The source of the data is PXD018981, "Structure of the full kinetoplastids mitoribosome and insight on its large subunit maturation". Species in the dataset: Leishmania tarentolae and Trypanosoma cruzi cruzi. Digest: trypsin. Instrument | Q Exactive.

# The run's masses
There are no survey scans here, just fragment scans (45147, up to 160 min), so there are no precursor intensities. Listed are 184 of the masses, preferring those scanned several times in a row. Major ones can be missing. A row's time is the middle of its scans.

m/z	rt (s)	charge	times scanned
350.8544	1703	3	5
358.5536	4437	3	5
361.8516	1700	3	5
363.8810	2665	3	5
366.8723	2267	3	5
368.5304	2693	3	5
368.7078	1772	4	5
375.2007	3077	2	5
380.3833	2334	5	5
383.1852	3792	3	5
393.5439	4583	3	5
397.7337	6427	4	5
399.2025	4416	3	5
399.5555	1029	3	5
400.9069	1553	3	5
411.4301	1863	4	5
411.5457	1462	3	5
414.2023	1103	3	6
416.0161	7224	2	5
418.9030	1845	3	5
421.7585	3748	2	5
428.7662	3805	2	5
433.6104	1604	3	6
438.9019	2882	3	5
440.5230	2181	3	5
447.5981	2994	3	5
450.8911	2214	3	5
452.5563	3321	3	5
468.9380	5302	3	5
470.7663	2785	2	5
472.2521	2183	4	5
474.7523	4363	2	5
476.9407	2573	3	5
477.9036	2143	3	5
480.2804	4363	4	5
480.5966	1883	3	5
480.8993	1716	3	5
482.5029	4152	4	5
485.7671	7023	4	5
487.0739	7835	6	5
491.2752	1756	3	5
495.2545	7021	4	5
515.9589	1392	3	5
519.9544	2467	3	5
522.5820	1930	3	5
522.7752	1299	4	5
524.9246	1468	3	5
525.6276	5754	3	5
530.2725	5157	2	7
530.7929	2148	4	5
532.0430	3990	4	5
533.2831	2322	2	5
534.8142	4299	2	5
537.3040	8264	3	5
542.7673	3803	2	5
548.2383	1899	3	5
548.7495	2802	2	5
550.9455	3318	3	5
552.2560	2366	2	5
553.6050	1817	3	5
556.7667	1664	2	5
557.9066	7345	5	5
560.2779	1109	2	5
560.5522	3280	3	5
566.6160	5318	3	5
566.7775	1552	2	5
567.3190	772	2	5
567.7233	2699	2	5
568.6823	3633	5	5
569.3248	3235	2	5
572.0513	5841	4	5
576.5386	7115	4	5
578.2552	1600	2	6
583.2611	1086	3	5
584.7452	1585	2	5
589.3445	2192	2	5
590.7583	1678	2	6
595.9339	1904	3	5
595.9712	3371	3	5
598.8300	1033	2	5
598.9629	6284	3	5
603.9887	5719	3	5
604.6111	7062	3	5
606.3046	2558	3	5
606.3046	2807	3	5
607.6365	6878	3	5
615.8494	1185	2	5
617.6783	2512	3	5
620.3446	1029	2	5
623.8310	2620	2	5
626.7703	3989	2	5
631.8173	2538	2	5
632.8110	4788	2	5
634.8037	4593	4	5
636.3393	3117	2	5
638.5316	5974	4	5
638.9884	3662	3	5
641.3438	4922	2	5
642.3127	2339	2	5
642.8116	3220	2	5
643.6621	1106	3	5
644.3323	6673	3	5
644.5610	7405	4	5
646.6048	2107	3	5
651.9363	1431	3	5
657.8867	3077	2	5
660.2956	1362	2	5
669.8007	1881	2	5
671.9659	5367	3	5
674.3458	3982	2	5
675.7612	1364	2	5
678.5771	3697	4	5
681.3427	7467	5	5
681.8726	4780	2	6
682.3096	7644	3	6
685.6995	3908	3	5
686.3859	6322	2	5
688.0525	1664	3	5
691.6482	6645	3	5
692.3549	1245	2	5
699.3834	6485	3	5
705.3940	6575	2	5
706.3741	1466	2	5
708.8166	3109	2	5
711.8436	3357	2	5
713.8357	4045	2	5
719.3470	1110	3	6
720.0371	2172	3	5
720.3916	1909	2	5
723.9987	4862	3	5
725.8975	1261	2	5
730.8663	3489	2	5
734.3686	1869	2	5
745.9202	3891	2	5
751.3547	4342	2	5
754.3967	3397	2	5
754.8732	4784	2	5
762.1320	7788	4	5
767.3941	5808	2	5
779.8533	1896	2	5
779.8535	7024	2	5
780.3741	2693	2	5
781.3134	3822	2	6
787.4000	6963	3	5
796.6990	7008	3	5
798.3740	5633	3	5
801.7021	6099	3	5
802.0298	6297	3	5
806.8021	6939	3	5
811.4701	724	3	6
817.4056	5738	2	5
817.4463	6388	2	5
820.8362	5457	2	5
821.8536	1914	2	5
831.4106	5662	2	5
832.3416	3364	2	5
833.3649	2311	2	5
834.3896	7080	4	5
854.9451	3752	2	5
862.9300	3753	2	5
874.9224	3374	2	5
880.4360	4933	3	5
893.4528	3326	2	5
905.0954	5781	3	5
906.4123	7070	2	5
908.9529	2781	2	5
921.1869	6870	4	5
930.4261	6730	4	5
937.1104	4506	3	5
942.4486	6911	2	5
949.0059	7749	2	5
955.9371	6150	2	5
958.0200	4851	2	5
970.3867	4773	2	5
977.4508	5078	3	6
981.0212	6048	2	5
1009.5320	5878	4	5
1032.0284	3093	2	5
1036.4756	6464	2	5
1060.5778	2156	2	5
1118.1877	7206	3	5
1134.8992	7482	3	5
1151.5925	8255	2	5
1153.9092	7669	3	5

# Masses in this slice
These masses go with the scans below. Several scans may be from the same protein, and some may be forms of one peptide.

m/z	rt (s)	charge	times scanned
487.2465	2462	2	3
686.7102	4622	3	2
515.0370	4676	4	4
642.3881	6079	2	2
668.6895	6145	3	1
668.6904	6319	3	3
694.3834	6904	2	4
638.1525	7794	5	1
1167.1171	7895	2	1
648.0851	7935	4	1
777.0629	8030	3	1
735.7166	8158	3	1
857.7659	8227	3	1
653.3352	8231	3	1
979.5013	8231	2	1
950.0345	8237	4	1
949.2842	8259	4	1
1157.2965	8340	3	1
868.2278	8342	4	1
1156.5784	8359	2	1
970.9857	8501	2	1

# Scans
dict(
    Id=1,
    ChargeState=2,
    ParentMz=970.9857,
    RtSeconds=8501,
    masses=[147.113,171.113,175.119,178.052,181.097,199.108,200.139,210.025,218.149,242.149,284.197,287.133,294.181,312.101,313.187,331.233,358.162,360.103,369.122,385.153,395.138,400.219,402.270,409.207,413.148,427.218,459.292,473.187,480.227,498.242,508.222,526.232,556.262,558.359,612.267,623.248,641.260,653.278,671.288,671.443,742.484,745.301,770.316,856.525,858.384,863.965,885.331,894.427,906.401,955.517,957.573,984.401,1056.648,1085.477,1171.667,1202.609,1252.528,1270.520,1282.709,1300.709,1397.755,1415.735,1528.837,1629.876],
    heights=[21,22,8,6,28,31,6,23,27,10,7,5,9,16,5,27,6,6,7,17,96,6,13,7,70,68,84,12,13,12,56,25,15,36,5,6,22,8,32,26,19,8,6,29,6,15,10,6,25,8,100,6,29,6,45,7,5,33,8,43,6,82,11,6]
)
Assigned peaks: y1 +K = 147.113 | y2 +A = 218.149 | y3 +L = 331.233 | y4 +A = 402.270 | y5 +G = 459.292 | y6 +V = 558.359 | y7 +L = 671.443 | y8 +A = 742.484 | y9 +N = 856.525 | y10 +T = 957.573 | y11 +V = 1056.648 | y12 +D = 1171.667 | y13 +E = 1300.709 | y14 +D = 1415.735 | y16 +TL = 1629.876 | y17 2+ +P = 863.965 | b3 +C[Pyro-carbamidomethyl]AP = 312.101 | b4 +T = 413.148 | b5 +L = 526.232 | b6 +D = 641.260 | b8 +ED = 885.331 | b9 +V = 984.401 | b12 +TNA = 1270.520 | y2-H2O = 200.139 | y13-H2O = 1282.709 | b4-H2O = 395.138 | b5-H2O = 508.222 | b6-H2O = 623.248 | a4 = 385.153 | a5 = 498.242 | PT-CO internal = 171.113 | PT-H2O internal = 181.097 | PT internal = 199.108 | GAL internal = 242.149 | ALV internal = 284.197 | TNA internal = 287.133 | GALA internal = 313.187 | LDE internal = 358.162 | DED internal = 360.103 | TNAL internal = 400.219 | PTLD internal = 427.218 | LDED internal = 473.187 | PTLDE internal = 556.262 | PTLDED internal = 671.288
Leading candidate: C[Pyro-carbamidomethyl]APTLDEDVTNALVGALAK
Conf.: favoured

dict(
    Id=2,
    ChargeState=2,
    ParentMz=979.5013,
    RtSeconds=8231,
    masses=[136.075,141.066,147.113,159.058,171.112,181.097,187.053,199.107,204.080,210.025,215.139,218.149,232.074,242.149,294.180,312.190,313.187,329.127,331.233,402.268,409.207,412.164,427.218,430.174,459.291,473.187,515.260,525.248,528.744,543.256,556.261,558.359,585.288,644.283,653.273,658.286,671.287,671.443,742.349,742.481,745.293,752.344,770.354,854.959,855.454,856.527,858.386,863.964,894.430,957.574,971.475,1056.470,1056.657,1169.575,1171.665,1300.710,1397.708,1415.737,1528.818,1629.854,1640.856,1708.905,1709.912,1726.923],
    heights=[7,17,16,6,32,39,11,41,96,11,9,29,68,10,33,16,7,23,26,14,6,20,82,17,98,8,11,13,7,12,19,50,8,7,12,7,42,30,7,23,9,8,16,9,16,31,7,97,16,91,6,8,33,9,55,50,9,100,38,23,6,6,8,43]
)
Assigned peaks: y1 +K = 147.113 | y2 +A = 218.149 | y3 +L = 331.233 | y4 +A = 402.268 | y5 +G = 459.291 | y6 +V = 558.359 | y7 +L = 671.443 | y8 +A = 742.481 | y9 +N = 856.527 | y10 +T = 957.574 | y12 +DV = 1171.665 | y13 +E = 1300.710 | y14 +D = 1415.737 | y15 +L = 1528.818 | y16 +T = 1629.854 | y17 +P = 1726.923 | y17 2+ = 863.964 | b2 +C[Carbamidomethyl]A = 232.074 | b3 +P = 329.127 | b4 +T = 430.174 | b5 +L = 543.256 | b6 +D = 658.286 | y17-H2O = 1708.905 | y17-H2O 2+ = 854.959 | y17-NH3 2+ = 855.454 | b4-H2O = 412.164 | b5-H2O = 525.248 | a2 = 204.080 | a5 = 515.260 | PT-CO internal = 171.112 | PT-H2O internal = 181.097 | PT internal = 199.107 | TL internal = 215.139 | GAL internal = 242.149 | PTL-H2O internal = 294.180 | PTL internal = 312.190 | GALA internal = 313.187 | PTLD internal = 427.218 | LDED internal = 473.187 | PTLDE internal = 556.261 | PTLDED internal = 671.287 | y17-H2O iso1 = 1709.912
Leading candidate: C[Carbamidomethyl]APTLDEDVTNALVGALAK
Conf.: secure

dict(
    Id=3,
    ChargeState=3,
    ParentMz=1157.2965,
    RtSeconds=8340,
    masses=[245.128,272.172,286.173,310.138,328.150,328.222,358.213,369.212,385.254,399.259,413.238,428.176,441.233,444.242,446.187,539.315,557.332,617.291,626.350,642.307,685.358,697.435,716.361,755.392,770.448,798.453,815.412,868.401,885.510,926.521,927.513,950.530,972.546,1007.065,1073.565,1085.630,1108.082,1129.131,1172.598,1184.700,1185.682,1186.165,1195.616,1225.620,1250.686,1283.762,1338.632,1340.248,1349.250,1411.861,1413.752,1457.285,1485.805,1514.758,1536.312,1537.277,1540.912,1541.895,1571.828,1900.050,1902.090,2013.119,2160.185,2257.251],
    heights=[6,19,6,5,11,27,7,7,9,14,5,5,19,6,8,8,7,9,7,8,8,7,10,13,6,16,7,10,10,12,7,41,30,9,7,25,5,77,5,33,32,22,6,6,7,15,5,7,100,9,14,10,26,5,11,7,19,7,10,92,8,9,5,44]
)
Assigned peaks: y2 +PR = 272.172 | y3 +L = 385.254 | y7 = 697.435 | y9 +ST = 885.510 | y10 +S = 972.546 | y11 +L = 1085.630 | y12 +V = 1184.700 | y13 +V = 1283.762 | y14 +K = 1411.861 | y15 +E = 1540.912 | y18 +PFD = 1900.050 | y18 2+ = 950.530 | y19 +L = 2013.119 | y19 2+ = 1007.065 | y20 +F = 2160.185 | y21 +P = 2257.251 | y21 2+ = 1129.131 | y22 2+ +L = 1185.682 | y25 2+ +PTE = 1349.250 | y26 2+ +E = 1413.752 | y27 2+ +S = 1457.285 | y28 2+ +G = 1485.805 | y29 2+ +T = 1536.312 | y30 2+ +A = 1571.828 | b3 +TII = 328.222 | b4 +A = 399.259 | b6 +TG = 557.332 | y25-H2O 2+ = 1340.248 | b6-H2O = 539.315 | b7-H2O = 626.350 | b8-H2O = 755.392 | b12-H2O = 1195.616 | PF internal = 245.128 | IAT internal = 286.173 | EPT-H2O internal = 310.138 | EPT internal = 328.150 | LPF internal = 358.213 | PTEL internal = 441.233 | PFDEK internal = 617.291 | PTELPF internal = 685.358 | PFDEKV internal = 716.361
Leading candidate: TIIATGSEPTELPFLPFDEKVVLSSTGALALPR
Conf.: secure

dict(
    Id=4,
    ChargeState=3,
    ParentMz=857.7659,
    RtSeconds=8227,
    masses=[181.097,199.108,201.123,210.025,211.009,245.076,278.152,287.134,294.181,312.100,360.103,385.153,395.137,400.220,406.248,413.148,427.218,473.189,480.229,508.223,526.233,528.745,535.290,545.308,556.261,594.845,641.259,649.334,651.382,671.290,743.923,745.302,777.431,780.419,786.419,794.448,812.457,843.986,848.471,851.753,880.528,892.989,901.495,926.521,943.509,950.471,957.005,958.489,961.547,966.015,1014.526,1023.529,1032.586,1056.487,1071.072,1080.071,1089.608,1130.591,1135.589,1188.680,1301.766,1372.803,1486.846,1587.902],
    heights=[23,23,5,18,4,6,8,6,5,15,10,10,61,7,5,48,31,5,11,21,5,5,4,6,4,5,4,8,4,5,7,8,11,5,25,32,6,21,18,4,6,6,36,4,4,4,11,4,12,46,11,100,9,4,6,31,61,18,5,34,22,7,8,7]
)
Assigned peaks: y2 +MK = 278.152 | y3 +K = 406.248 | y4 +E = 535.290 | y5 +N = 649.334 | y6 +K = 777.431 | y7 +A = 848.471 | y8 +L = 961.547 | y9 +A = 1032.586 | y10 +G = 1089.608 | y10 2+ = 545.308 | y11 +V = 1188.680 | y11 2+ = 594.845 | y12 +L = 1301.766 | y12 2+ = 651.382 | y13 +A = 1372.803 | y14 +N = 1486.846 | y14 2+ = 743.923 | y15 +T = 1587.902 | y15 2+ = 794.448 | y16 2+ +V = 843.986 | y17 2+ +D = 901.495 | y18 2+ +E = 966.015 | y19 2+ +D = 1023.529 | y20 2+ +L = 1080.071 | y21 2+ +T = 1130.591 | y22 3+ +P = 786.419 | b3 +C[Pyro-carbamidomethyl]AP = 312.100 | b4 +T = 413.148 | b5 +L = 526.233 | b6 +D = 641.259 | y17-NH3 2+ = 892.989 | y18-H2O 2+ = 957.005 | y19-H2O 2+ = 1014.526 | y20-H2O 2+ = 1071.072 | b4-H2O = 395.137 | b5-H2O = 508.223 | a4 = 385.153 | precursor-H2O 3+ = 851.753 | PT-H2O internal = 181.097 | PT internal = 199.108 | VT internal = 201.123 | DE internal = 245.076 | TNA internal = 287.134 | DED internal = 360.103 | TNAL internal = 400.220 | PTLD internal = 427.218 | LDED internal = 473.189 | PTLDE internal = 556.261 | PTLDED internal = 671.290
Leading candidate: C[Pyro-carbamidomethyl]APTLDEDVTNALVGALAKNEKMK
Conf.: favoured

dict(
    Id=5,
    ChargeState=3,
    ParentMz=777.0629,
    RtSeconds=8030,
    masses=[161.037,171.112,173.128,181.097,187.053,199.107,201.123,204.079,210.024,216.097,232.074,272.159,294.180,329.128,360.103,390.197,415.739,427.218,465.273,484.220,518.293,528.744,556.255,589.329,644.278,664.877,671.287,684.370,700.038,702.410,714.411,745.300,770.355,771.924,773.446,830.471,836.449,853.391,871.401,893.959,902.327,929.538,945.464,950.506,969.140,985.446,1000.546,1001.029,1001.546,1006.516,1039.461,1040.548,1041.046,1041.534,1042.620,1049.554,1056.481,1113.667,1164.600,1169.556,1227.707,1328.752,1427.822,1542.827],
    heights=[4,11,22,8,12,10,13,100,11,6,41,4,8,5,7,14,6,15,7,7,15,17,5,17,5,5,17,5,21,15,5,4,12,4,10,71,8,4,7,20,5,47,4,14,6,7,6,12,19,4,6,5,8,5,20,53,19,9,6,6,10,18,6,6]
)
Compared with scan 2, this peptide measures about 371.18 Da heavier. Recurring here: scan 2's b2 and b3. Shifted by that mass: scan 2's y1 to 518.293 (y4 here), y2 to 589.329 (y5 here), y3 to 702.410 (y6 here), y4 to 773.446 (y7 here), y5 to 830.471 (y8 here).
Assigned peaks: y3 +NEK = 390.197 | y4 +K = 518.293 | y5 +A = 589.329 | y6 +L = 702.410 | y7 +A = 773.446 | y8 +G = 830.471 | y8 2+ = 415.739 | y9 +V = 929.538 | y9 2+ = 465.273 | y10 +L = 1042.620 | y11 +A = 1113.667 | y12 +N = 1227.707 | y13 +T = 1328.752 | y13 2+ = 664.877 | y14 +V = 1427.822 | y14 2+ = 714.411 | y15 +D = 1542.827 | y15 2+ = 771.924 | y16 2+ +E = 836.449 | y17 2+ +D = 893.959 | y18 2+ +L = 950.506 | y19 2+ +T = 1001.029 | y20 2+ +P = 1049.554 | y20 3+ = 700.038 | b2 +C[Carbamidomethyl]A = 232.074 | b3 +P = 329.128 | y20-H2O 2+ = 1040.548 | y20-NH3 2+ = 1041.046 | a2 = 204.079 | PT-CO internal = 171.112 | VT-CO internal = 173.128 | PT-H2O internal = 181.097 | PT internal = 199.107 | VT internal = 201.123 | TN internal = 216.097 | DED internal = 360.103 | PTLD internal = 427.218 | PTLDED internal = 671.287
Leading candidate: C[Carbamidomethyl]APTLDEDVTNALVGALAKNEK
Conf.: secure

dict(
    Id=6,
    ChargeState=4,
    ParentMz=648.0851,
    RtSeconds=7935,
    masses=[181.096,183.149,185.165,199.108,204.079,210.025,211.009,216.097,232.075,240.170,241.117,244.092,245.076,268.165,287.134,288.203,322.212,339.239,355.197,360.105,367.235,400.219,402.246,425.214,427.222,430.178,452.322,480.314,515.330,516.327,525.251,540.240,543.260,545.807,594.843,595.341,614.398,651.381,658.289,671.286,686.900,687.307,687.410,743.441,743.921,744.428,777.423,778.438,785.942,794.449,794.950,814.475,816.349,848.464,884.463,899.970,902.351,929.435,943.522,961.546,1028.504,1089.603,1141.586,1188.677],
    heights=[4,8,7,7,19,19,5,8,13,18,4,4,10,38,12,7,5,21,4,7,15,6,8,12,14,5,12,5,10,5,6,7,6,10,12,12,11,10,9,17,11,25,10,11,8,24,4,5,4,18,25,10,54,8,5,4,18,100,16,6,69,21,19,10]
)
Assigned peaks: y6 = 777.423 | y7 +A = 848.464 | y8 +L = 961.546 | y10 +GA = 1089.603 | y11 +V = 1188.677 | y11 2+ = 594.843 | y12 2+ +L = 651.381 | y13 2+ +A = 686.900 | y14 2+ +N = 743.921 | y15 2+ +T = 794.449 | b2 +C[Carbamidomethyl]A = 232.075 | b4 +PT = 430.178 | b5 +L = 543.260 | b6 +D = 658.289 | b8 +ED = 902.351 | y8-H2O = 943.522 | y15-NH3 2+ = 785.942 | b5-H2O = 525.251 | a2 = 204.079 | TNA internal = 287.134 | DED internal = 360.105 | TNAL internal = 400.219 | PTLDED internal = 671.286 | y11 2+ iso1 = 595.341 | y14 2+ iso1 = 744.428 | y15 2+ iso1 = 794.950
Leading candidate: C[Carbamidomethyl]APTLDEDVTNALVGALAKNEKMK as its M+1 isotope
Conf.: secure

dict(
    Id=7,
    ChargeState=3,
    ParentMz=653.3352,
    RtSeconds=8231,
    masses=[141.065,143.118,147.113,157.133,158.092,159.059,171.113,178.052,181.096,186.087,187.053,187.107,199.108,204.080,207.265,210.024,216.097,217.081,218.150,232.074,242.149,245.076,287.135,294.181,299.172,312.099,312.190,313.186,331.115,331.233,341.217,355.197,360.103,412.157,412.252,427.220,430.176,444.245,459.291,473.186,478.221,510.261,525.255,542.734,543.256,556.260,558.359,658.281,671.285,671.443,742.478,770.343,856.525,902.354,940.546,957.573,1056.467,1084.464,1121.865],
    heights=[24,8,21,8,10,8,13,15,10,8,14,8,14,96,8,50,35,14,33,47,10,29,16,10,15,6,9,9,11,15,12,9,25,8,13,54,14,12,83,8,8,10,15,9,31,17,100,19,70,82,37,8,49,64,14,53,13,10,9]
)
The same neutral mass as scan 2, at another charge and at about the same time. Shared peaks include scan 2's y2, y3, y5, y6, y7, y8, y9 and y10.
Assigned peaks: y1 +K = 147.113 | y2 +A = 218.150 | y3 +L = 331.233 | y5 +GA = 459.291 | y6 +V = 558.359 | y7 +L = 671.443 | y8 +A = 742.478 | y9 +N = 856.525 | y10 +T = 957.573 | b2 +C[Carbamidomethyl]A = 232.074 | b4 +PT = 430.176 | b5 +L = 543.256 | b6 +D = 658.281 | b8 +ED = 902.354 | y10-NH3 = 940.546 | b10-H2O = 1084.464 | a2 = 204.080 | NA-CO internal = 158.092 | PT-CO internal = 171.113 | PT-H2O internal = 181.096 | NA internal = 186.087 | PT internal = 199.108 | TN internal = 216.097 | DE-CO internal = 217.081 | GAL internal = 242.149 | DE internal = 245.076 | TNA internal = 287.135 | PTL-H2O internal = 294.181 | NAL internal = 299.172 | PTL internal = 312.190 | GALA internal = 313.186 | ALVG internal = 341.217 | DED internal = 360.103 | PTLD internal = 427.220 | LDED internal = 473.186 | PTLDE internal = 556.260 | PTLDED internal = 671.285
Leading candidate: C[Carbamidomethyl]APTLDEDVTNALVGALAK
Conf.: secure

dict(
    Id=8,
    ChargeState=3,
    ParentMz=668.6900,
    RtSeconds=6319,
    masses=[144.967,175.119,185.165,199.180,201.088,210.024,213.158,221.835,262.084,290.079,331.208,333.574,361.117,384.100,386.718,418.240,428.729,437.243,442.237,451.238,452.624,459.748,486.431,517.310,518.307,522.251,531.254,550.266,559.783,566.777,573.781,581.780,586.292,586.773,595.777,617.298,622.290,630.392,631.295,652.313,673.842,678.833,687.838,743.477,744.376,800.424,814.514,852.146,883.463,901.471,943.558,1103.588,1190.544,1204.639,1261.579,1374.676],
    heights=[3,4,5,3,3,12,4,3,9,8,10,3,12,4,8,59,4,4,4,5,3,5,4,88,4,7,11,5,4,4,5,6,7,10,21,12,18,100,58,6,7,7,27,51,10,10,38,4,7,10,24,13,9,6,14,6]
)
Assigned peaks: y1 +R = 175.119 | y3 +VG = 331.208 | y4 +S = 418.240 | y5 +V = 517.310 | y6 +L = 630.392 | y7 +L = 743.477 | y8 +A = 814.514 | y9 +E = 943.558 | y10 +C[Carbamidomethyl] = 1103.588 | y11 +T = 1204.639 | b5 = 586.292 | b7 +TL = 800.424 | b8 +T = 901.471 | b8 2+ = 451.238 | b9 2+ +C[Carbamidomethyl] = 531.254 | b10 +E = 1190.544 | b10 2+ = 595.777 | b11 +A = 1261.579 | b11 2+ = 631.295 | b12 +L = 1374.676 | b12 2+ = 687.838 | b13 2+ +L = 744.376 | b8-H2O = 883.463 | b8-H2O 2+ = 442.237 | b9-H2O 2+ = 522.251 | b10-H2O 2+ = 586.773 | b11-H2O 2+ = 622.290 | b12-H2O 2+ = 678.833 | LV-CO internal = 185.165 | EA internal = 201.088 | LV internal = 213.158 | TC[Carbamidomethyl] internal = 262.084 | C[Carbamidomethyl]E internal = 290.079 | C[Carbamidomethyl]EA internal = 361.117
Leading candidate: N[Deamidated]GKRETLTC[Carbamidomethyl]EALLVSVGR
Conf.: probable

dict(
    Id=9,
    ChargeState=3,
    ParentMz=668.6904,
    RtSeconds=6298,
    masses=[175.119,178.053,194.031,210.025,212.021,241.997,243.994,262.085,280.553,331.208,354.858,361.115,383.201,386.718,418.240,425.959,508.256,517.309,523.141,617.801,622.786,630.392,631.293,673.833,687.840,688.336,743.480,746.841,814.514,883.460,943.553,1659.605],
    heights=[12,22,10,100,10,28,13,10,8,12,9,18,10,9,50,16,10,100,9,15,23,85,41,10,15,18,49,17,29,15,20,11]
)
The same precursor as scan 8 and at about the same time. The peaks in common include that scan's y1, y3, y4, y5, y6, y7, y8 and y9.
Assigned peaks: y1 +R = 175.119 | y3 +VG = 331.208 | y4 +S = 418.240 | y5 +V = 517.309 | y6 +L = 630.392 | y7 +L = 743.480 | y8 +A = 814.514 | y9 +E = 943.553 | b11 2+ = 631.293 | b12 2+ +L = 687.840 | b8-H2O = 883.460 | b11-NH3 2+ = 622.786 | TC[Carbamidomethyl] internal = 262.085 | C[Carbamidomethyl]EA internal = 361.115 | b12 2+ iso1 = 688.336
Leading candidate: N[Deamidated]GKRETLTC[Carbamidomethyl]EALLVSVGR
Conf.: probable

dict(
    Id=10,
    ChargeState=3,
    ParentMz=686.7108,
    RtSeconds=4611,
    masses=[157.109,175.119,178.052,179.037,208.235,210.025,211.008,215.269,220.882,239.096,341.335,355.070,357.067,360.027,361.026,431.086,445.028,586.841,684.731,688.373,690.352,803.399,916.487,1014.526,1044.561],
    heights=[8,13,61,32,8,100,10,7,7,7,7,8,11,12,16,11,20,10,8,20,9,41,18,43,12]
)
Assigned peaks: y1 +R = 175.119 | y6 = 688.373 | y7 +N[Deamidated] = 803.399 | y8 +I = 916.487 | b10 = 1014.526 | y1-H2O = 157.109
Leading candidate: RPFTGGLGLDKIN[Deamidated]AAKNER
Conf.: probable

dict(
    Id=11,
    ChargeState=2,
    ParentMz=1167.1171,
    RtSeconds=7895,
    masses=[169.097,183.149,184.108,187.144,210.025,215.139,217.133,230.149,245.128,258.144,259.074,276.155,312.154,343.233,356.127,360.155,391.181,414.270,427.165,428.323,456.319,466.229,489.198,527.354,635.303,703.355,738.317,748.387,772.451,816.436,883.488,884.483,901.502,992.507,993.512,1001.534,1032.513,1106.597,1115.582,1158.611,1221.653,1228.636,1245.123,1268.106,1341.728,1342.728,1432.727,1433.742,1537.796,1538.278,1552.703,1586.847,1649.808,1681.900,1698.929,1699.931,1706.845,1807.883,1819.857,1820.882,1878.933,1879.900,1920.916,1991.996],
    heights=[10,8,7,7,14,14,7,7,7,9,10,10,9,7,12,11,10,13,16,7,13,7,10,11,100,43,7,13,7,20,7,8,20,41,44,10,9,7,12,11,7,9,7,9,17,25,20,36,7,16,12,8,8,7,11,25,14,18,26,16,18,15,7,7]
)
Assigned peaks: y2 +EK = 276.155 | y3 +D = 391.181 | y5 +PF = 635.303 | y6 +L = 748.387 | y8 +PF = 992.507 | y12 = 1432.727 | b2 +KT = 230.149 | b3 +I = 343.233 | b4 +I = 456.319 | b5 +A = 527.354 | b8 +TGS = 772.451 | b9 +E = 901.502 | b12 +PTE = 1228.636 | b13 +L = 1341.728 | b16 +PFL = 1698.929 | y2-H2O = 258.144 | b9-H2O = 883.488 | b9-NH3 = 884.483 | b16-NH3 = 1681.900 | a4 = 428.323 | precursor-NH3 2+ = 1158.611 | PFD internal = 360.155 | PFDE internal = 489.198 | y8 iso1 = 993.512 | b13 iso1 = 1342.728
Leading candidate: KTIIATGSEPTELPFLPFDEK
Conf.: secure

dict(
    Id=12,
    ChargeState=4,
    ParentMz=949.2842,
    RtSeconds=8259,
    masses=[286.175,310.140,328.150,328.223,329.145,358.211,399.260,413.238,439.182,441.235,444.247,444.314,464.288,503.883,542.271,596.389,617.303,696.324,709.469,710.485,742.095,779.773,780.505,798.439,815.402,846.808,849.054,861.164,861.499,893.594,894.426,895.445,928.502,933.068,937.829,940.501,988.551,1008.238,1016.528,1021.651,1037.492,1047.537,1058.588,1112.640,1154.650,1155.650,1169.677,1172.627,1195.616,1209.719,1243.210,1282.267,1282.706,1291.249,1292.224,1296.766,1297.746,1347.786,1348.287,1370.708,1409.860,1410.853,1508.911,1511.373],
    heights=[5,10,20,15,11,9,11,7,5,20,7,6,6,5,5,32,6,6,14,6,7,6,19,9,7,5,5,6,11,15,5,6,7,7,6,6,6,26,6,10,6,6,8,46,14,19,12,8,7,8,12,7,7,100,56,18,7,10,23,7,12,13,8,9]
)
Compared with scan 3, this peptide measures about 324.24 Da heavier. Recurring here: scan 3's b3 and b4. Shifted by that mass, divided by the ion's charge: scan 3's y10 to 1296.766 (y13 here), y11 to 1409.860 (y14 here), y12 to 1508.911 (y15 here), y18 2+ to 1112.640 (y21 2+ here), y21 2+ to 1291.249 (y24 2+ here).
Assigned peaks: y5 = 596.389 | y6 +L = 709.469 | y7 +A = 780.505 | y8 +L = 893.594 | y10 +GA = 1021.651 | y12 +ST = 1209.719 | y13 +S = 1296.766 | y14 +L = 1409.860 | y15 +V = 1508.911 | y18 2+ +EKV = 933.068 | y21 2+ +PFD = 1112.640 | y21 3+ = 742.095 | y24 2+ +PFL = 1291.249 | y24 3+ = 861.164 | y25 2+ +L = 1347.786 | b3 +TII = 328.223 | b4 +A = 399.260 | b12-H2O = 1195.616 | IAT internal = 286.175 | EPT-H2O internal = 310.140 | EPT internal = 328.150 | LPF internal = 358.211 | PTEL internal = 441.235 | y24 3+ iso1 = 861.499 | y25 2+ iso1 = 1348.287 | y14 iso1 = 1410.853
Leading candidate: TIIATGSEPTELPFLPFDEKVVLSSTGALALPRVPK
Conf.: probable

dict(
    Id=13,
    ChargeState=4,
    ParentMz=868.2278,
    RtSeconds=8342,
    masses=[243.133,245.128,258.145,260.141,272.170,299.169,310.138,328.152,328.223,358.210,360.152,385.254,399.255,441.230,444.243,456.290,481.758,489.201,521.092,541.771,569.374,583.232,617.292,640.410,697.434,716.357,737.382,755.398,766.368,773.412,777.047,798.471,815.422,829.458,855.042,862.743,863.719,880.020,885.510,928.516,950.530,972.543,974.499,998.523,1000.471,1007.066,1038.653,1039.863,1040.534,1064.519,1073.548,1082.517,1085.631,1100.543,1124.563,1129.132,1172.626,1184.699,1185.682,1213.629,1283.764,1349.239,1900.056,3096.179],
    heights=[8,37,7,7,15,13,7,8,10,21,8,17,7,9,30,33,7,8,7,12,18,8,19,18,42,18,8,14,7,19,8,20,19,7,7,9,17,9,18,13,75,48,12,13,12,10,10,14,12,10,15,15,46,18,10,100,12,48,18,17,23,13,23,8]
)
The same neutral mass as scan 3, at another charge and at about the same time. The peaks in common include scan 3's y12, y13, y18, y18 2+, y19 2+, y21 2+, y22 2+ and y25 2+.
Assigned peaks: y2 +PR = 272.170 | y3 +L = 385.254 | y4 +A = 456.290 | y5 +L = 569.374 | y6 +A = 640.410 | y7 +G = 697.434 | y8 +T = 798.471 | y9 +S = 885.510 | y10 +S = 972.543 | y11 +L = 1085.631 | y12 +V = 1184.699 | y13 +V = 1283.764 | y18 = 1900.056 | y18 2+ = 950.530 | y19 2+ +L = 1007.066 | y21 2+ +PF = 1129.132 | y22 2+ +L = 1185.682 | y25 2+ +PTE = 1349.239 | b3 +TII = 328.223 | b4 +A = 399.255 | b8 = 773.412 | b11 +PTE = 1100.543 | b12 +L = 1213.629 | b8-H2O = 755.398 | b11-H2O = 1082.517 | precursor-H2O 4+ = 863.719 | EL internal = 243.133 | PF internal = 245.128 | EK internal = 258.145 | EPT-H2O internal = 310.138 | EPT internal = 328.152 | LPF internal = 358.210 | PFD internal = 360.152 | PTEL internal = 441.230 | PFDEK internal = 617.292 | PFDEKV internal = 716.357
Leading candidate: TIIATGSEPTELPFLPFDEKVVLSSTGALALPR
Conf.: secure

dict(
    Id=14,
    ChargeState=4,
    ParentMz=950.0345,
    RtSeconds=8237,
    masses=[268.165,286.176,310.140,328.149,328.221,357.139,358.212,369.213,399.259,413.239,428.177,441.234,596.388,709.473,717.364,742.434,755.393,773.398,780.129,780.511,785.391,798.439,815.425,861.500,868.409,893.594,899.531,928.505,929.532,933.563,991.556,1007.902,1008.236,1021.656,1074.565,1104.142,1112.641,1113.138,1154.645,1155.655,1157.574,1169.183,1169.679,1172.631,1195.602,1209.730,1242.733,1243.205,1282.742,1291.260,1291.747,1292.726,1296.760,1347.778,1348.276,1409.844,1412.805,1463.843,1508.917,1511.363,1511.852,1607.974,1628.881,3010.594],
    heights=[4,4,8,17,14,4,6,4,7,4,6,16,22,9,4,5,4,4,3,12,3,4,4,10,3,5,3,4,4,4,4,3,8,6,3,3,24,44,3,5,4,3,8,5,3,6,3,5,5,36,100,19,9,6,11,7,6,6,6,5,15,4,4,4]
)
Assigned peaks: y5 = 596.388 | y6 +L = 709.473 | y7 +A = 780.511 | y8 +L = 893.594 | y10 +GA = 1021.656 | y12 +ST = 1209.730 | y13 +S = 1296.760 | y14 +L = 1409.844 | y15 +V = 1508.917 | y16 +V = 1607.974 | y21 2+ = 1112.641 | y22 2+ +L = 1169.183 | y23 2+ +F = 1242.733 | y24 2+ +P = 1291.260 | y25 2+ +L = 1347.778 | y28 2+ +PTE = 1511.363 | y28 3+ = 1007.902 | b3 +TII = 328.221 | b4 +A = 399.259 | b8 = 773.398 | y21-NH3 2+ = 1104.142 | y24-NH3 2+ = 1282.742 | b8-H2O = 755.393 | b12-H2O = 1195.602 | IAT-H2O internal = 268.165 | IAT internal = 286.176 | EPT-H2O internal = 310.140 | EPT internal = 328.149 | LPF internal = 358.212 | PTEL internal = 441.234 | PFLPFD internal = 717.364 | y28 3+ iso1 = 1008.236 | y21 2+ iso1 = 1113.138 | y22 2+ iso1 = 1169.679 | y25 2+ iso1 = 1348.276 | y28 2+ iso1 = 1511.852
Leading candidate: TIIATGSEPTELPFLPFDEKVVLSSTGALALPRVPK as its M+3 isotope
Conf.: secure

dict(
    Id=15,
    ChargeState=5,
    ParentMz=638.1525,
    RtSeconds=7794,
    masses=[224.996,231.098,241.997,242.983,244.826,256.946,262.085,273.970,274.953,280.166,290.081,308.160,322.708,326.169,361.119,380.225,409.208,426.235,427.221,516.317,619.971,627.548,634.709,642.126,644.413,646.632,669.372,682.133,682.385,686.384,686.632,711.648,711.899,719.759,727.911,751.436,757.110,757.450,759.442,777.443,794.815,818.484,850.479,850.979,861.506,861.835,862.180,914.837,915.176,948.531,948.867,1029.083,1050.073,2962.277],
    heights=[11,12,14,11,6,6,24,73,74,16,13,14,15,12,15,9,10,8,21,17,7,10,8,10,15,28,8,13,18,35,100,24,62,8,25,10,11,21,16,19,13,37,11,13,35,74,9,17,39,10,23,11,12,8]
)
Assigned peaks: y5 = 516.317 | y6 +K = 644.413 | y6 2+ = 322.708 | y7 +D = 759.442 | y7 2+ = 380.225 | y15 2+ = 751.436 | y20 2+ = 1029.083 | y20 3+ = 686.384 | y22 3+ +LV = 757.110 | y23 3+ +L = 794.815 | y24 3+ +A = 818.484 | y25 3+ +E = 861.506 | y26 3+ +C[Carbamidomethyl] = 914.837 | y27 3+ +T = 948.531 | b2 +ET = 231.098 | b3-H2O = 326.169 | b4-H2O = 427.221 | C[Carbamidomethyl]EA internal = 361.119 | y22 3+ iso1 = 757.450 | y25 3+ iso1 = 861.835 | y26 3+ iso1 = 915.176 | y27 3+ iso1 = 948.867
Leading candidate: ETLTC[Carbamidomethyl]EALLVSVGRRPFTGGLGLDKINAAK
Conf.: probable

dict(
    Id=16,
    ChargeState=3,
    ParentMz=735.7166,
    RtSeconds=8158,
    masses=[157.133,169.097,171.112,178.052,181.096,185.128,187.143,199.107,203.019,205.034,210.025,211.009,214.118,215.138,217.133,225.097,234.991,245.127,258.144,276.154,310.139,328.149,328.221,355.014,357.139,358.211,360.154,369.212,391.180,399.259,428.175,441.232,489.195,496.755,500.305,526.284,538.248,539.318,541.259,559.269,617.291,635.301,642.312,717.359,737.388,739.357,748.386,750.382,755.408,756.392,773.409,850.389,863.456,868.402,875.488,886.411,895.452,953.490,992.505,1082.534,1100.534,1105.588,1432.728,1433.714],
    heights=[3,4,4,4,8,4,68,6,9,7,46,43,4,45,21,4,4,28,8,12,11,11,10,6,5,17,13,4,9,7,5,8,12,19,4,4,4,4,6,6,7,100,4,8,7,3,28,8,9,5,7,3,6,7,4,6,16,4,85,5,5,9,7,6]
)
Relative to scan 11, this peptide measures about 128.09 Da lighter. Recurring here: that scan's y2, y3, y5, y6, y8 and y12. Shifted by that mass: scan 11's b3 to 215.138 (b2 here), b4 to 328.221 (b3 here), b5 to 399.259 (b4 here), b12 to 1100.534 (b11 here).
Assigned peaks: y2 +EK = 276.154 | y3 +D = 391.180 | y4 +F = 538.248 | y5 +P = 635.301 | y6 +L = 748.386 | y7 +F = 895.452 | y8 +P = 992.505 | y8 2+ = 496.755 | y9 +L = 1105.588 | y12 +PTE = 1432.728 | b2 +TI = 215.138 | b3 +I = 328.221 | b4 +A = 399.259 | b5 +T = 500.305 | b11 = 1100.534 | y2-H2O = 258.144 | y5-H2O = 617.291 | b6-H2O = 539.318 | b10-H2O = 953.490 | b11-H2O = 1082.534 | a2 = 187.143 | IA-CO internal = 157.133 | PT-CO internal = 171.112 | PT-H2O internal = 181.096 | IA internal = 185.128 | PT internal = 199.107 | PF-CO internal = 217.133 | PF internal = 245.127 | EPT-H2O internal = 310.139 | EPT internal = 328.149 | LPF internal = 358.211 | PFD internal = 360.154 | PTEL internal = 441.232 | PFDE internal = 489.195 | PFLPFD internal = 717.359
Leading candidate: TIIATGSEPTELPFLPFDEK
Conf.: secure

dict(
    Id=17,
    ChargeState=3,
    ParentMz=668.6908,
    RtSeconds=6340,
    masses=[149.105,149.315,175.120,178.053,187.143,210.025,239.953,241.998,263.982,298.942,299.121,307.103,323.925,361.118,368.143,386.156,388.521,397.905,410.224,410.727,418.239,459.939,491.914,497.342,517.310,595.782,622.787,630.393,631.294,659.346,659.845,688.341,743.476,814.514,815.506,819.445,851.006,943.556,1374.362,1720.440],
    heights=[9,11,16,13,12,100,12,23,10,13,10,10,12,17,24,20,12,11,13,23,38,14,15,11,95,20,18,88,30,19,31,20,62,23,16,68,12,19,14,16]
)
Same precursor as scan 9. The peaks in common include that scan's b11 2+, y1, y4, y5, y6, y7, y8 and y9.
Assigned peaks: y1 +R = 175.120 | y4 +SVG = 418.239 | y5 +V = 517.310 | y6 +L = 630.393 | y7 +L = 743.476 | y8 +A = 814.514 | y9 +E = 943.556 | b10 2+ = 595.782 | b11 2+ +A = 631.294 | b11-NH3 2+ = 622.787 | C[Carbamidomethyl]EA internal = 361.118
Leading candidate: N[Deamidated]GKRETLTC[Carbamidomethyl]EALLVSVGR
Conf.: probable

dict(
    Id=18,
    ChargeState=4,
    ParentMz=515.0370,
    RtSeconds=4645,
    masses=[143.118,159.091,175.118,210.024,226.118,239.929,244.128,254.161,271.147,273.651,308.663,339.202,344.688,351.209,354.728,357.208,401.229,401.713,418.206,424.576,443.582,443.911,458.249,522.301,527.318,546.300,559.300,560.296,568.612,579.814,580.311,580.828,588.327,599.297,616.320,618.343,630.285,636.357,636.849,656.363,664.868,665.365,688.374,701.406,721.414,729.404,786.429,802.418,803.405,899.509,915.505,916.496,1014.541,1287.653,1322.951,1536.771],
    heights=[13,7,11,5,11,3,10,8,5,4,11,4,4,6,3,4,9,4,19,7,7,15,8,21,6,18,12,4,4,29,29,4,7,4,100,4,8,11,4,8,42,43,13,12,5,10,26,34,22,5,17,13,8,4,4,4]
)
Relative to scan 10, the neutral mass is about 0.99 Da lighter. The peaks in common include scan 10's b10, y1 and y6. Shifted by that mass: that scan's y7 to 802.418, y8 to 915.505.
Assigned peaks: y1 +R = 175.118 | y3 +NE = 418.206 | y4 +K = 546.300 | y4 2+ = 273.651 | y6 +AA = 688.374 | y6 2+ = 344.688 | y7 +N = 802.418 | y7 2+ = 401.713 | y8 +I = 915.505 | y8 2+ = 458.249 | y9 2+ +K = 522.301 | y10 2+ +D = 579.814 | y11 2+ +L = 636.357 | y11 3+ = 424.576 | y12 2+ +G = 664.868 | y12 3+ = 443.582 | y13 2+ +L = 721.414 | b2 +RP = 254.161 | b3 +F = 401.229 | b5 +TG = 559.300 | b6 +G = 616.320 | b6 2+ = 308.663 | b7 +L = 729.404 | b8 +G = 786.429 | b9 +L = 899.509 | b10 +D = 1014.541 | y12-NH3 2+ = 656.363 | b5-H2O 2+ = 271.147 | b6-NH3 = 599.297 | a6 = 588.327 | a7 = 701.406 | DK internal = 244.128 | y10 2+ iso1 = 580.311 | y12 2+ iso1 = 665.365
Leading candidate: RPFTGGLGLDKINAAKNER
Conf.: secure

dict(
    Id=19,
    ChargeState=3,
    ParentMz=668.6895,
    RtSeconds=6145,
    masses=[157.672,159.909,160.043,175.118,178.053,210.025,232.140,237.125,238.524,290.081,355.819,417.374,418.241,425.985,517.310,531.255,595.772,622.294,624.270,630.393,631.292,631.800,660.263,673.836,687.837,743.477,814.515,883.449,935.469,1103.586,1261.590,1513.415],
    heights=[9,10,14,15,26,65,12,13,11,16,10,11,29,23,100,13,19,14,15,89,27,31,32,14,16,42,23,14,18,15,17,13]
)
Same precursor as scan 8, but 3 min earlier. Recurring here: scan 8's b12 2+, y1, y4, y5, y6, y7, y8 and y10.
Assigned peaks: y1 +R = 175.118 | y2 +G = 232.140 | y4 +SV = 418.241 | y5 +V = 517.310 | y6 +L = 630.393 | y7 +L = 743.477 | y8 +A = 814.515 | y10 +C[Carbamidomethyl]E = 1103.586 | b9 2+ = 531.255 | b10 2+ +E = 595.772 | b11 +A = 1261.590 | b11 2+ = 631.292 | b12 2+ +L = 687.837 | b11-H2O 2+ = 622.294 | C[Carbamidomethyl]E internal = 290.081 | b11 2+ iso1 = 631.800
Leading candidate: N[Deamidated]GKRETLTC[Carbamidomethyl]EALLVSVGR
Conf.: probable

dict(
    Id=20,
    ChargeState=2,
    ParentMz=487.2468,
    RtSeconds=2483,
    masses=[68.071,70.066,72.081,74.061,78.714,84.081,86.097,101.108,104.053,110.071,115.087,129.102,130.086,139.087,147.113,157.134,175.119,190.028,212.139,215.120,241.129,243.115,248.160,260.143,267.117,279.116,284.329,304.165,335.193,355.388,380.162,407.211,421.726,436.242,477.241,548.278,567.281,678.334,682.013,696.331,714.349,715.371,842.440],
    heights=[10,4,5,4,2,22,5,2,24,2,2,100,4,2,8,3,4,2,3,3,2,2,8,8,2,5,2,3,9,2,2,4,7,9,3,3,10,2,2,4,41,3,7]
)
Assigned peaks: y1 +K = 147.113 | y2 +T = 248.160 | y3 +S = 335.193 | y4 +T = 436.242 | y5 +M = 567.281 | y6 +F = 714.349 | y7 +K = 842.440 | y7 2+ = 421.726 | b2 +MK = 260.143 | b3 +F = 407.211 | y1-H2O = 129.102 | y1-NH3 = 130.086 | b2-NH3 = 243.115 | FM internal = 279.116 | FMT internal = 380.162 | immonium T = 74.061 | immonium K-NH3 = 84.081 | immonium K = 101.108 | immonium M = 104.053
Leading candidate: MKFMTSTK
Conf.: secure

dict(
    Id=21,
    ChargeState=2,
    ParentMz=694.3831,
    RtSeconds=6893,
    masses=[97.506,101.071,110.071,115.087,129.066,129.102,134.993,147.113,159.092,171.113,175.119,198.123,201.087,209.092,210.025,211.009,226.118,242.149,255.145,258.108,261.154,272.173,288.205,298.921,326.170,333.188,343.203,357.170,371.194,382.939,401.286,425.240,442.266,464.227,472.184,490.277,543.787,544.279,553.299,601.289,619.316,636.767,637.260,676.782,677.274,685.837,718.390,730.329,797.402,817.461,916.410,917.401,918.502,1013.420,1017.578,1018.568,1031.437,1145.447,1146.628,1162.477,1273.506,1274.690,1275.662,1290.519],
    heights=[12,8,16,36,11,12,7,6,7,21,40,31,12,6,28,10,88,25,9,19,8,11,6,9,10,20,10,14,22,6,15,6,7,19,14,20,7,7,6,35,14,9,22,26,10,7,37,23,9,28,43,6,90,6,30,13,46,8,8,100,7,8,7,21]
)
Assigned peaks: y1 +R = 175.119 | y2 +P = 272.173 | y3 +A = 343.203 | y4 +F = 490.277 | y5 +E = 619.316 | y6 +V = 718.390 | y7 +V = 817.461 | y8 +T = 918.502 | y9 +V = 1017.578 | y10 +E = 1146.628 | y12 +GA = 1274.690 | b2 +LG = 171.113 | b3 +A = 242.149 | b4 +E = 371.194 | y2-NH3 = 255.145 | b6-H2O = 553.299 | GAE internal = 258.108
Leading candidate: LGAEVTVVEFAPR
Conf.: secure

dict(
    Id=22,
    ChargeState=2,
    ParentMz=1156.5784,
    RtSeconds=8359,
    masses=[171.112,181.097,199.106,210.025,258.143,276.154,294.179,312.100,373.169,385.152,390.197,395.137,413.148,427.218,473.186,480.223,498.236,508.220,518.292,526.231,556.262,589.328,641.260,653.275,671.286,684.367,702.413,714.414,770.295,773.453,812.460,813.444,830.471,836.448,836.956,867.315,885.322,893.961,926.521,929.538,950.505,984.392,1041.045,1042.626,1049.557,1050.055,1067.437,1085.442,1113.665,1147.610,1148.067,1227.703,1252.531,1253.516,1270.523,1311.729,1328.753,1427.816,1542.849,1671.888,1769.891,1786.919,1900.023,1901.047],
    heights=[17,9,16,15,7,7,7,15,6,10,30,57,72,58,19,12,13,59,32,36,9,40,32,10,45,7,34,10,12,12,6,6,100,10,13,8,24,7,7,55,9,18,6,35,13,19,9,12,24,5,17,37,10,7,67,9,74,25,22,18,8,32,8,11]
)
Against scan 5, the neutral mass is about 17.02 Da lighter. Recurring here: that scan's y13, y14, y14 2+, y15, y16 2+, y17 2+, y18 2+ and y20 2+. Moved by the same mass: that scan's b3 to 312.100.
Assigned peaks: y2 +EK = 276.154 | y3 +N = 390.197 | y4 +K = 518.292 | y5 +A = 589.328 | y6 +L = 702.413 | y7 +A = 773.453 | y8 +G = 830.471 | y9 +V = 929.538 | y10 +L = 1042.626 | y11 +A = 1113.665 | y12 +N = 1227.703 | y13 +T = 1328.753 | y14 +V = 1427.816 | y14 2+ = 714.414 | y15 +D = 1542.849 | y16 +E = 1671.888 | y16 2+ = 836.448 | y17 +D = 1786.919 | y17 2+ = 893.961 | y18 2+ +L = 950.505 | y20 2+ +PT = 1049.557 | b3 +C[Pyro-carbamidomethyl]AP = 312.100 | b4 +T = 413.148 | b5 +L = 526.231 | b6 +D = 641.260 | b7 +E = 770.295 | b8 +D = 885.322 | b9 +V = 984.392 | b10 +T = 1085.442 | b12 +NA = 1270.523 | y2-H2O = 258.143 | y3-NH3 = 373.169 | y8-H2O = 812.460 | y8-NH3 = 813.444 | y13-NH3 = 1311.729 | y17-NH3 = 1769.891 | y20-NH3 2+ = 1041.045 | b4-H2O = 395.137 | b5-H2O = 508.220 | b8-H2O = 867.315 | b10-H2O = 1067.437 | a4 = 385.152 | a5 = 498.236 | precursor-NH3 2+ = 1148.067 | PT-CO internal = 171.112 | PT-H2O internal = 181.097 | PT internal = 199.106 | PTLD internal = 427.218 | LDED internal = 473.186 | PTLDE internal = 556.262 | PTLDED internal = 671.286 | y16 2+ iso1 = 836.956 | y20 2+ iso1 = 1050.055
Leading candidate: C[Pyro-carbamidomethyl]APTLDEDVTNALVGALAKNEK
Conf.: favoured

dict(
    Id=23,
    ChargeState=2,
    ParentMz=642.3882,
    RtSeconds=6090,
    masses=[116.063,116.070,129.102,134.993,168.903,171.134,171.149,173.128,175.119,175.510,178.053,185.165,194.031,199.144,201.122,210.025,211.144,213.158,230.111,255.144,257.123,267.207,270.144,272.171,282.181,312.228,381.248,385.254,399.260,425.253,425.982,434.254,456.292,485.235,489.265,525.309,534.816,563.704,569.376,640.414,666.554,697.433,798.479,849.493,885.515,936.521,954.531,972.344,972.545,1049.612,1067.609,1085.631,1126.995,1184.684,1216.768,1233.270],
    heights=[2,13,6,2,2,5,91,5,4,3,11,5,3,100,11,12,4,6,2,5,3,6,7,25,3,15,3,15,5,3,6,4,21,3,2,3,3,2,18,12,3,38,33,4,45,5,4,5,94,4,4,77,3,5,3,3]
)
Against scan 3, the neutral mass is about 2186.11 Da lighter. The peaks in common include scan 3's y2, y3, y7, y9, y10, y11 and y12.
Assigned peaks: y1 +R = 175.119 | y2 +P = 272.171 | y3 +L = 385.254 | y4 +A = 456.292 | y5 +L = 569.376 | y6 +A = 640.414 | y7 +G = 697.433 | y8 +T = 798.479 | y9 +S = 885.515 | y10 +S = 972.545 | y11 +L = 1085.631 | y12 +V = 1184.684 | b2 +VV = 199.144 | b3 +L = 312.228 | b4 +S = 399.260 | y2-NH3 = 255.144 | y9-H2O 2+ = 434.254 | y10-H2O = 954.531 | y11-H2O = 1067.609 | b4-H2O = 381.248 | a2 = 171.149 | LS-CO internal = 173.128 | VL-CO internal = 185.165 | LS internal = 201.122 | LP internal = 211.144 | VL internal = 213.158 | TGA internal = 230.111 | ALP internal = 282.181
Leading candidate: VVLSSTGALALPR
Conf.: secure

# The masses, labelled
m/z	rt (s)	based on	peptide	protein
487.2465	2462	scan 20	MKFMTSTK	Dihydrolipoyl dehydrogenase (A0A7J6Y8L3)
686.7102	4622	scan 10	RPFTGGLGLDKIN[Deamidated]AAKNER	Dihydrolipoyl dehydrogenase (A0A7J6Y8L3)
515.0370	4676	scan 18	RPFTGGLGLDKINAAKNER	Dihydrolipoyl dehydrogenase (A0A7J6Y8L3)
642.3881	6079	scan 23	VVLSSTGALALPR	Dihydrolipoyl dehydrogenase (A0A7J6Y8L3)
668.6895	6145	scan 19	N[Deamidated]GKRETLTC[Carbamidomethyl]EALLVSVGR	Dihydrolipoyl dehydrogenase (A0A7J6Y8L3)
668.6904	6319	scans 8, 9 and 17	N[Deamidated]GKRETLTC[Carbamidomethyl]EALLVSVGR	Dihydrolipoyl dehydrogenase (A0A7J6Y8L3)
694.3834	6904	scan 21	LGAEVTVVEFAPR	Dihydrolipoyl dehydrogenase (A0A7J6Y8L3)
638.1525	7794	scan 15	ETLTC[Carbamidomethyl]EALLVSVGRRPFTGGLGLDKINAAK	Dihydrolipoyl dehydrogenase (A0A7J6Y8L3)
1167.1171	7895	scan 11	KTIIATGSEPTELPFLPFDEK	Dihydrolipoyl dehydrogenase (A0A7J6Y8L3)
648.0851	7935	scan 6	C[Carbamidomethyl]APTLDEDVTNALVGALAKNEKMK as its M+1 isotope	Dihydrolipoyl dehydrogenase (A0A7J6Y8L3)
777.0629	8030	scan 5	C[Carbamidomethyl]APTLDEDVTNALVGALAKNEK	Dihydrolipoyl dehydrogenase (A0A7J6Y8L3)
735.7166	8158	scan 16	TIIATGSEPTELPFLPFDEK	Dihydrolipoyl dehydrogenase (A0A7J6Y8L3)
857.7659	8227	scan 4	C[Pyro-carbamidomethyl]APTLDEDVTNALVGALAKNEKMK (uncertain)	Dihydrolipoyl dehydrogenase (A0A7J6Y8L3), if the peptide is right
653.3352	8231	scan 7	C[Carbamidomethyl]APTLDEDVTNALVGALAK	Dihydrolipoyl dehydrogenase (A0A7J6Y8L3)
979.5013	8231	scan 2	C[Carbamidomethyl]APTLDEDVTNALVGALAK	Dihydrolipoyl dehydrogenase (A0A7J6Y8L3)
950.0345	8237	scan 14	TIIATGSEPTELPFLPFDEKVVLSSTGALALPRVPK as its M+3 isotope	Dihydrolipoyl dehydrogenase (A0A7J6Y8L3)
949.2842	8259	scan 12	TIIATGSEPTELPFLPFDEKVVLSSTGALALPRVPK	Dihydrolipoyl dehydrogenase (A0A7J6Y8L3)
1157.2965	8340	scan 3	TIIATGSEPTELPFLPFDEKVVLSSTGALALPR	Dihydrolipoyl dehydrogenase (A0A7J6Y8L3)
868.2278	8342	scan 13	TIIATGSEPTELPFLPFDEKVVLSSTGALALPR	Dihydrolipoyl dehydrogenase (A0A7J6Y8L3)
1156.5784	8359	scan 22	C[Pyro-carbamidomethyl]APTLDEDVTNALVGALAKNEK (uncertain)	Dihydrolipoyl dehydrogenase (A0A7J6Y8L3), if the peptide is right
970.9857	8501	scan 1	C[Pyro-carbamidomethyl]APTLDEDVTNALVGALAK (uncertain)	Dihydrolipoyl dehydrogenase (A0A7J6Y8L3), if the peptide is right

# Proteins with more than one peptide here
- Scans 2, 3, 5, 6, 7, 8, 9, 10, 11, 12, 13, 14, 15, 16, 17, 18, 19, 20, 21 and 23: 13 peptides of Dihydrolipoyl dehydrogenase (ECC02_003979, A0A7J6Y8L3, Trypanosoma cruzi). These scans cover residues 252-288, 309-351 and 370-406 of its 581 residues. Scans 1, 4 and 22 may belong here too.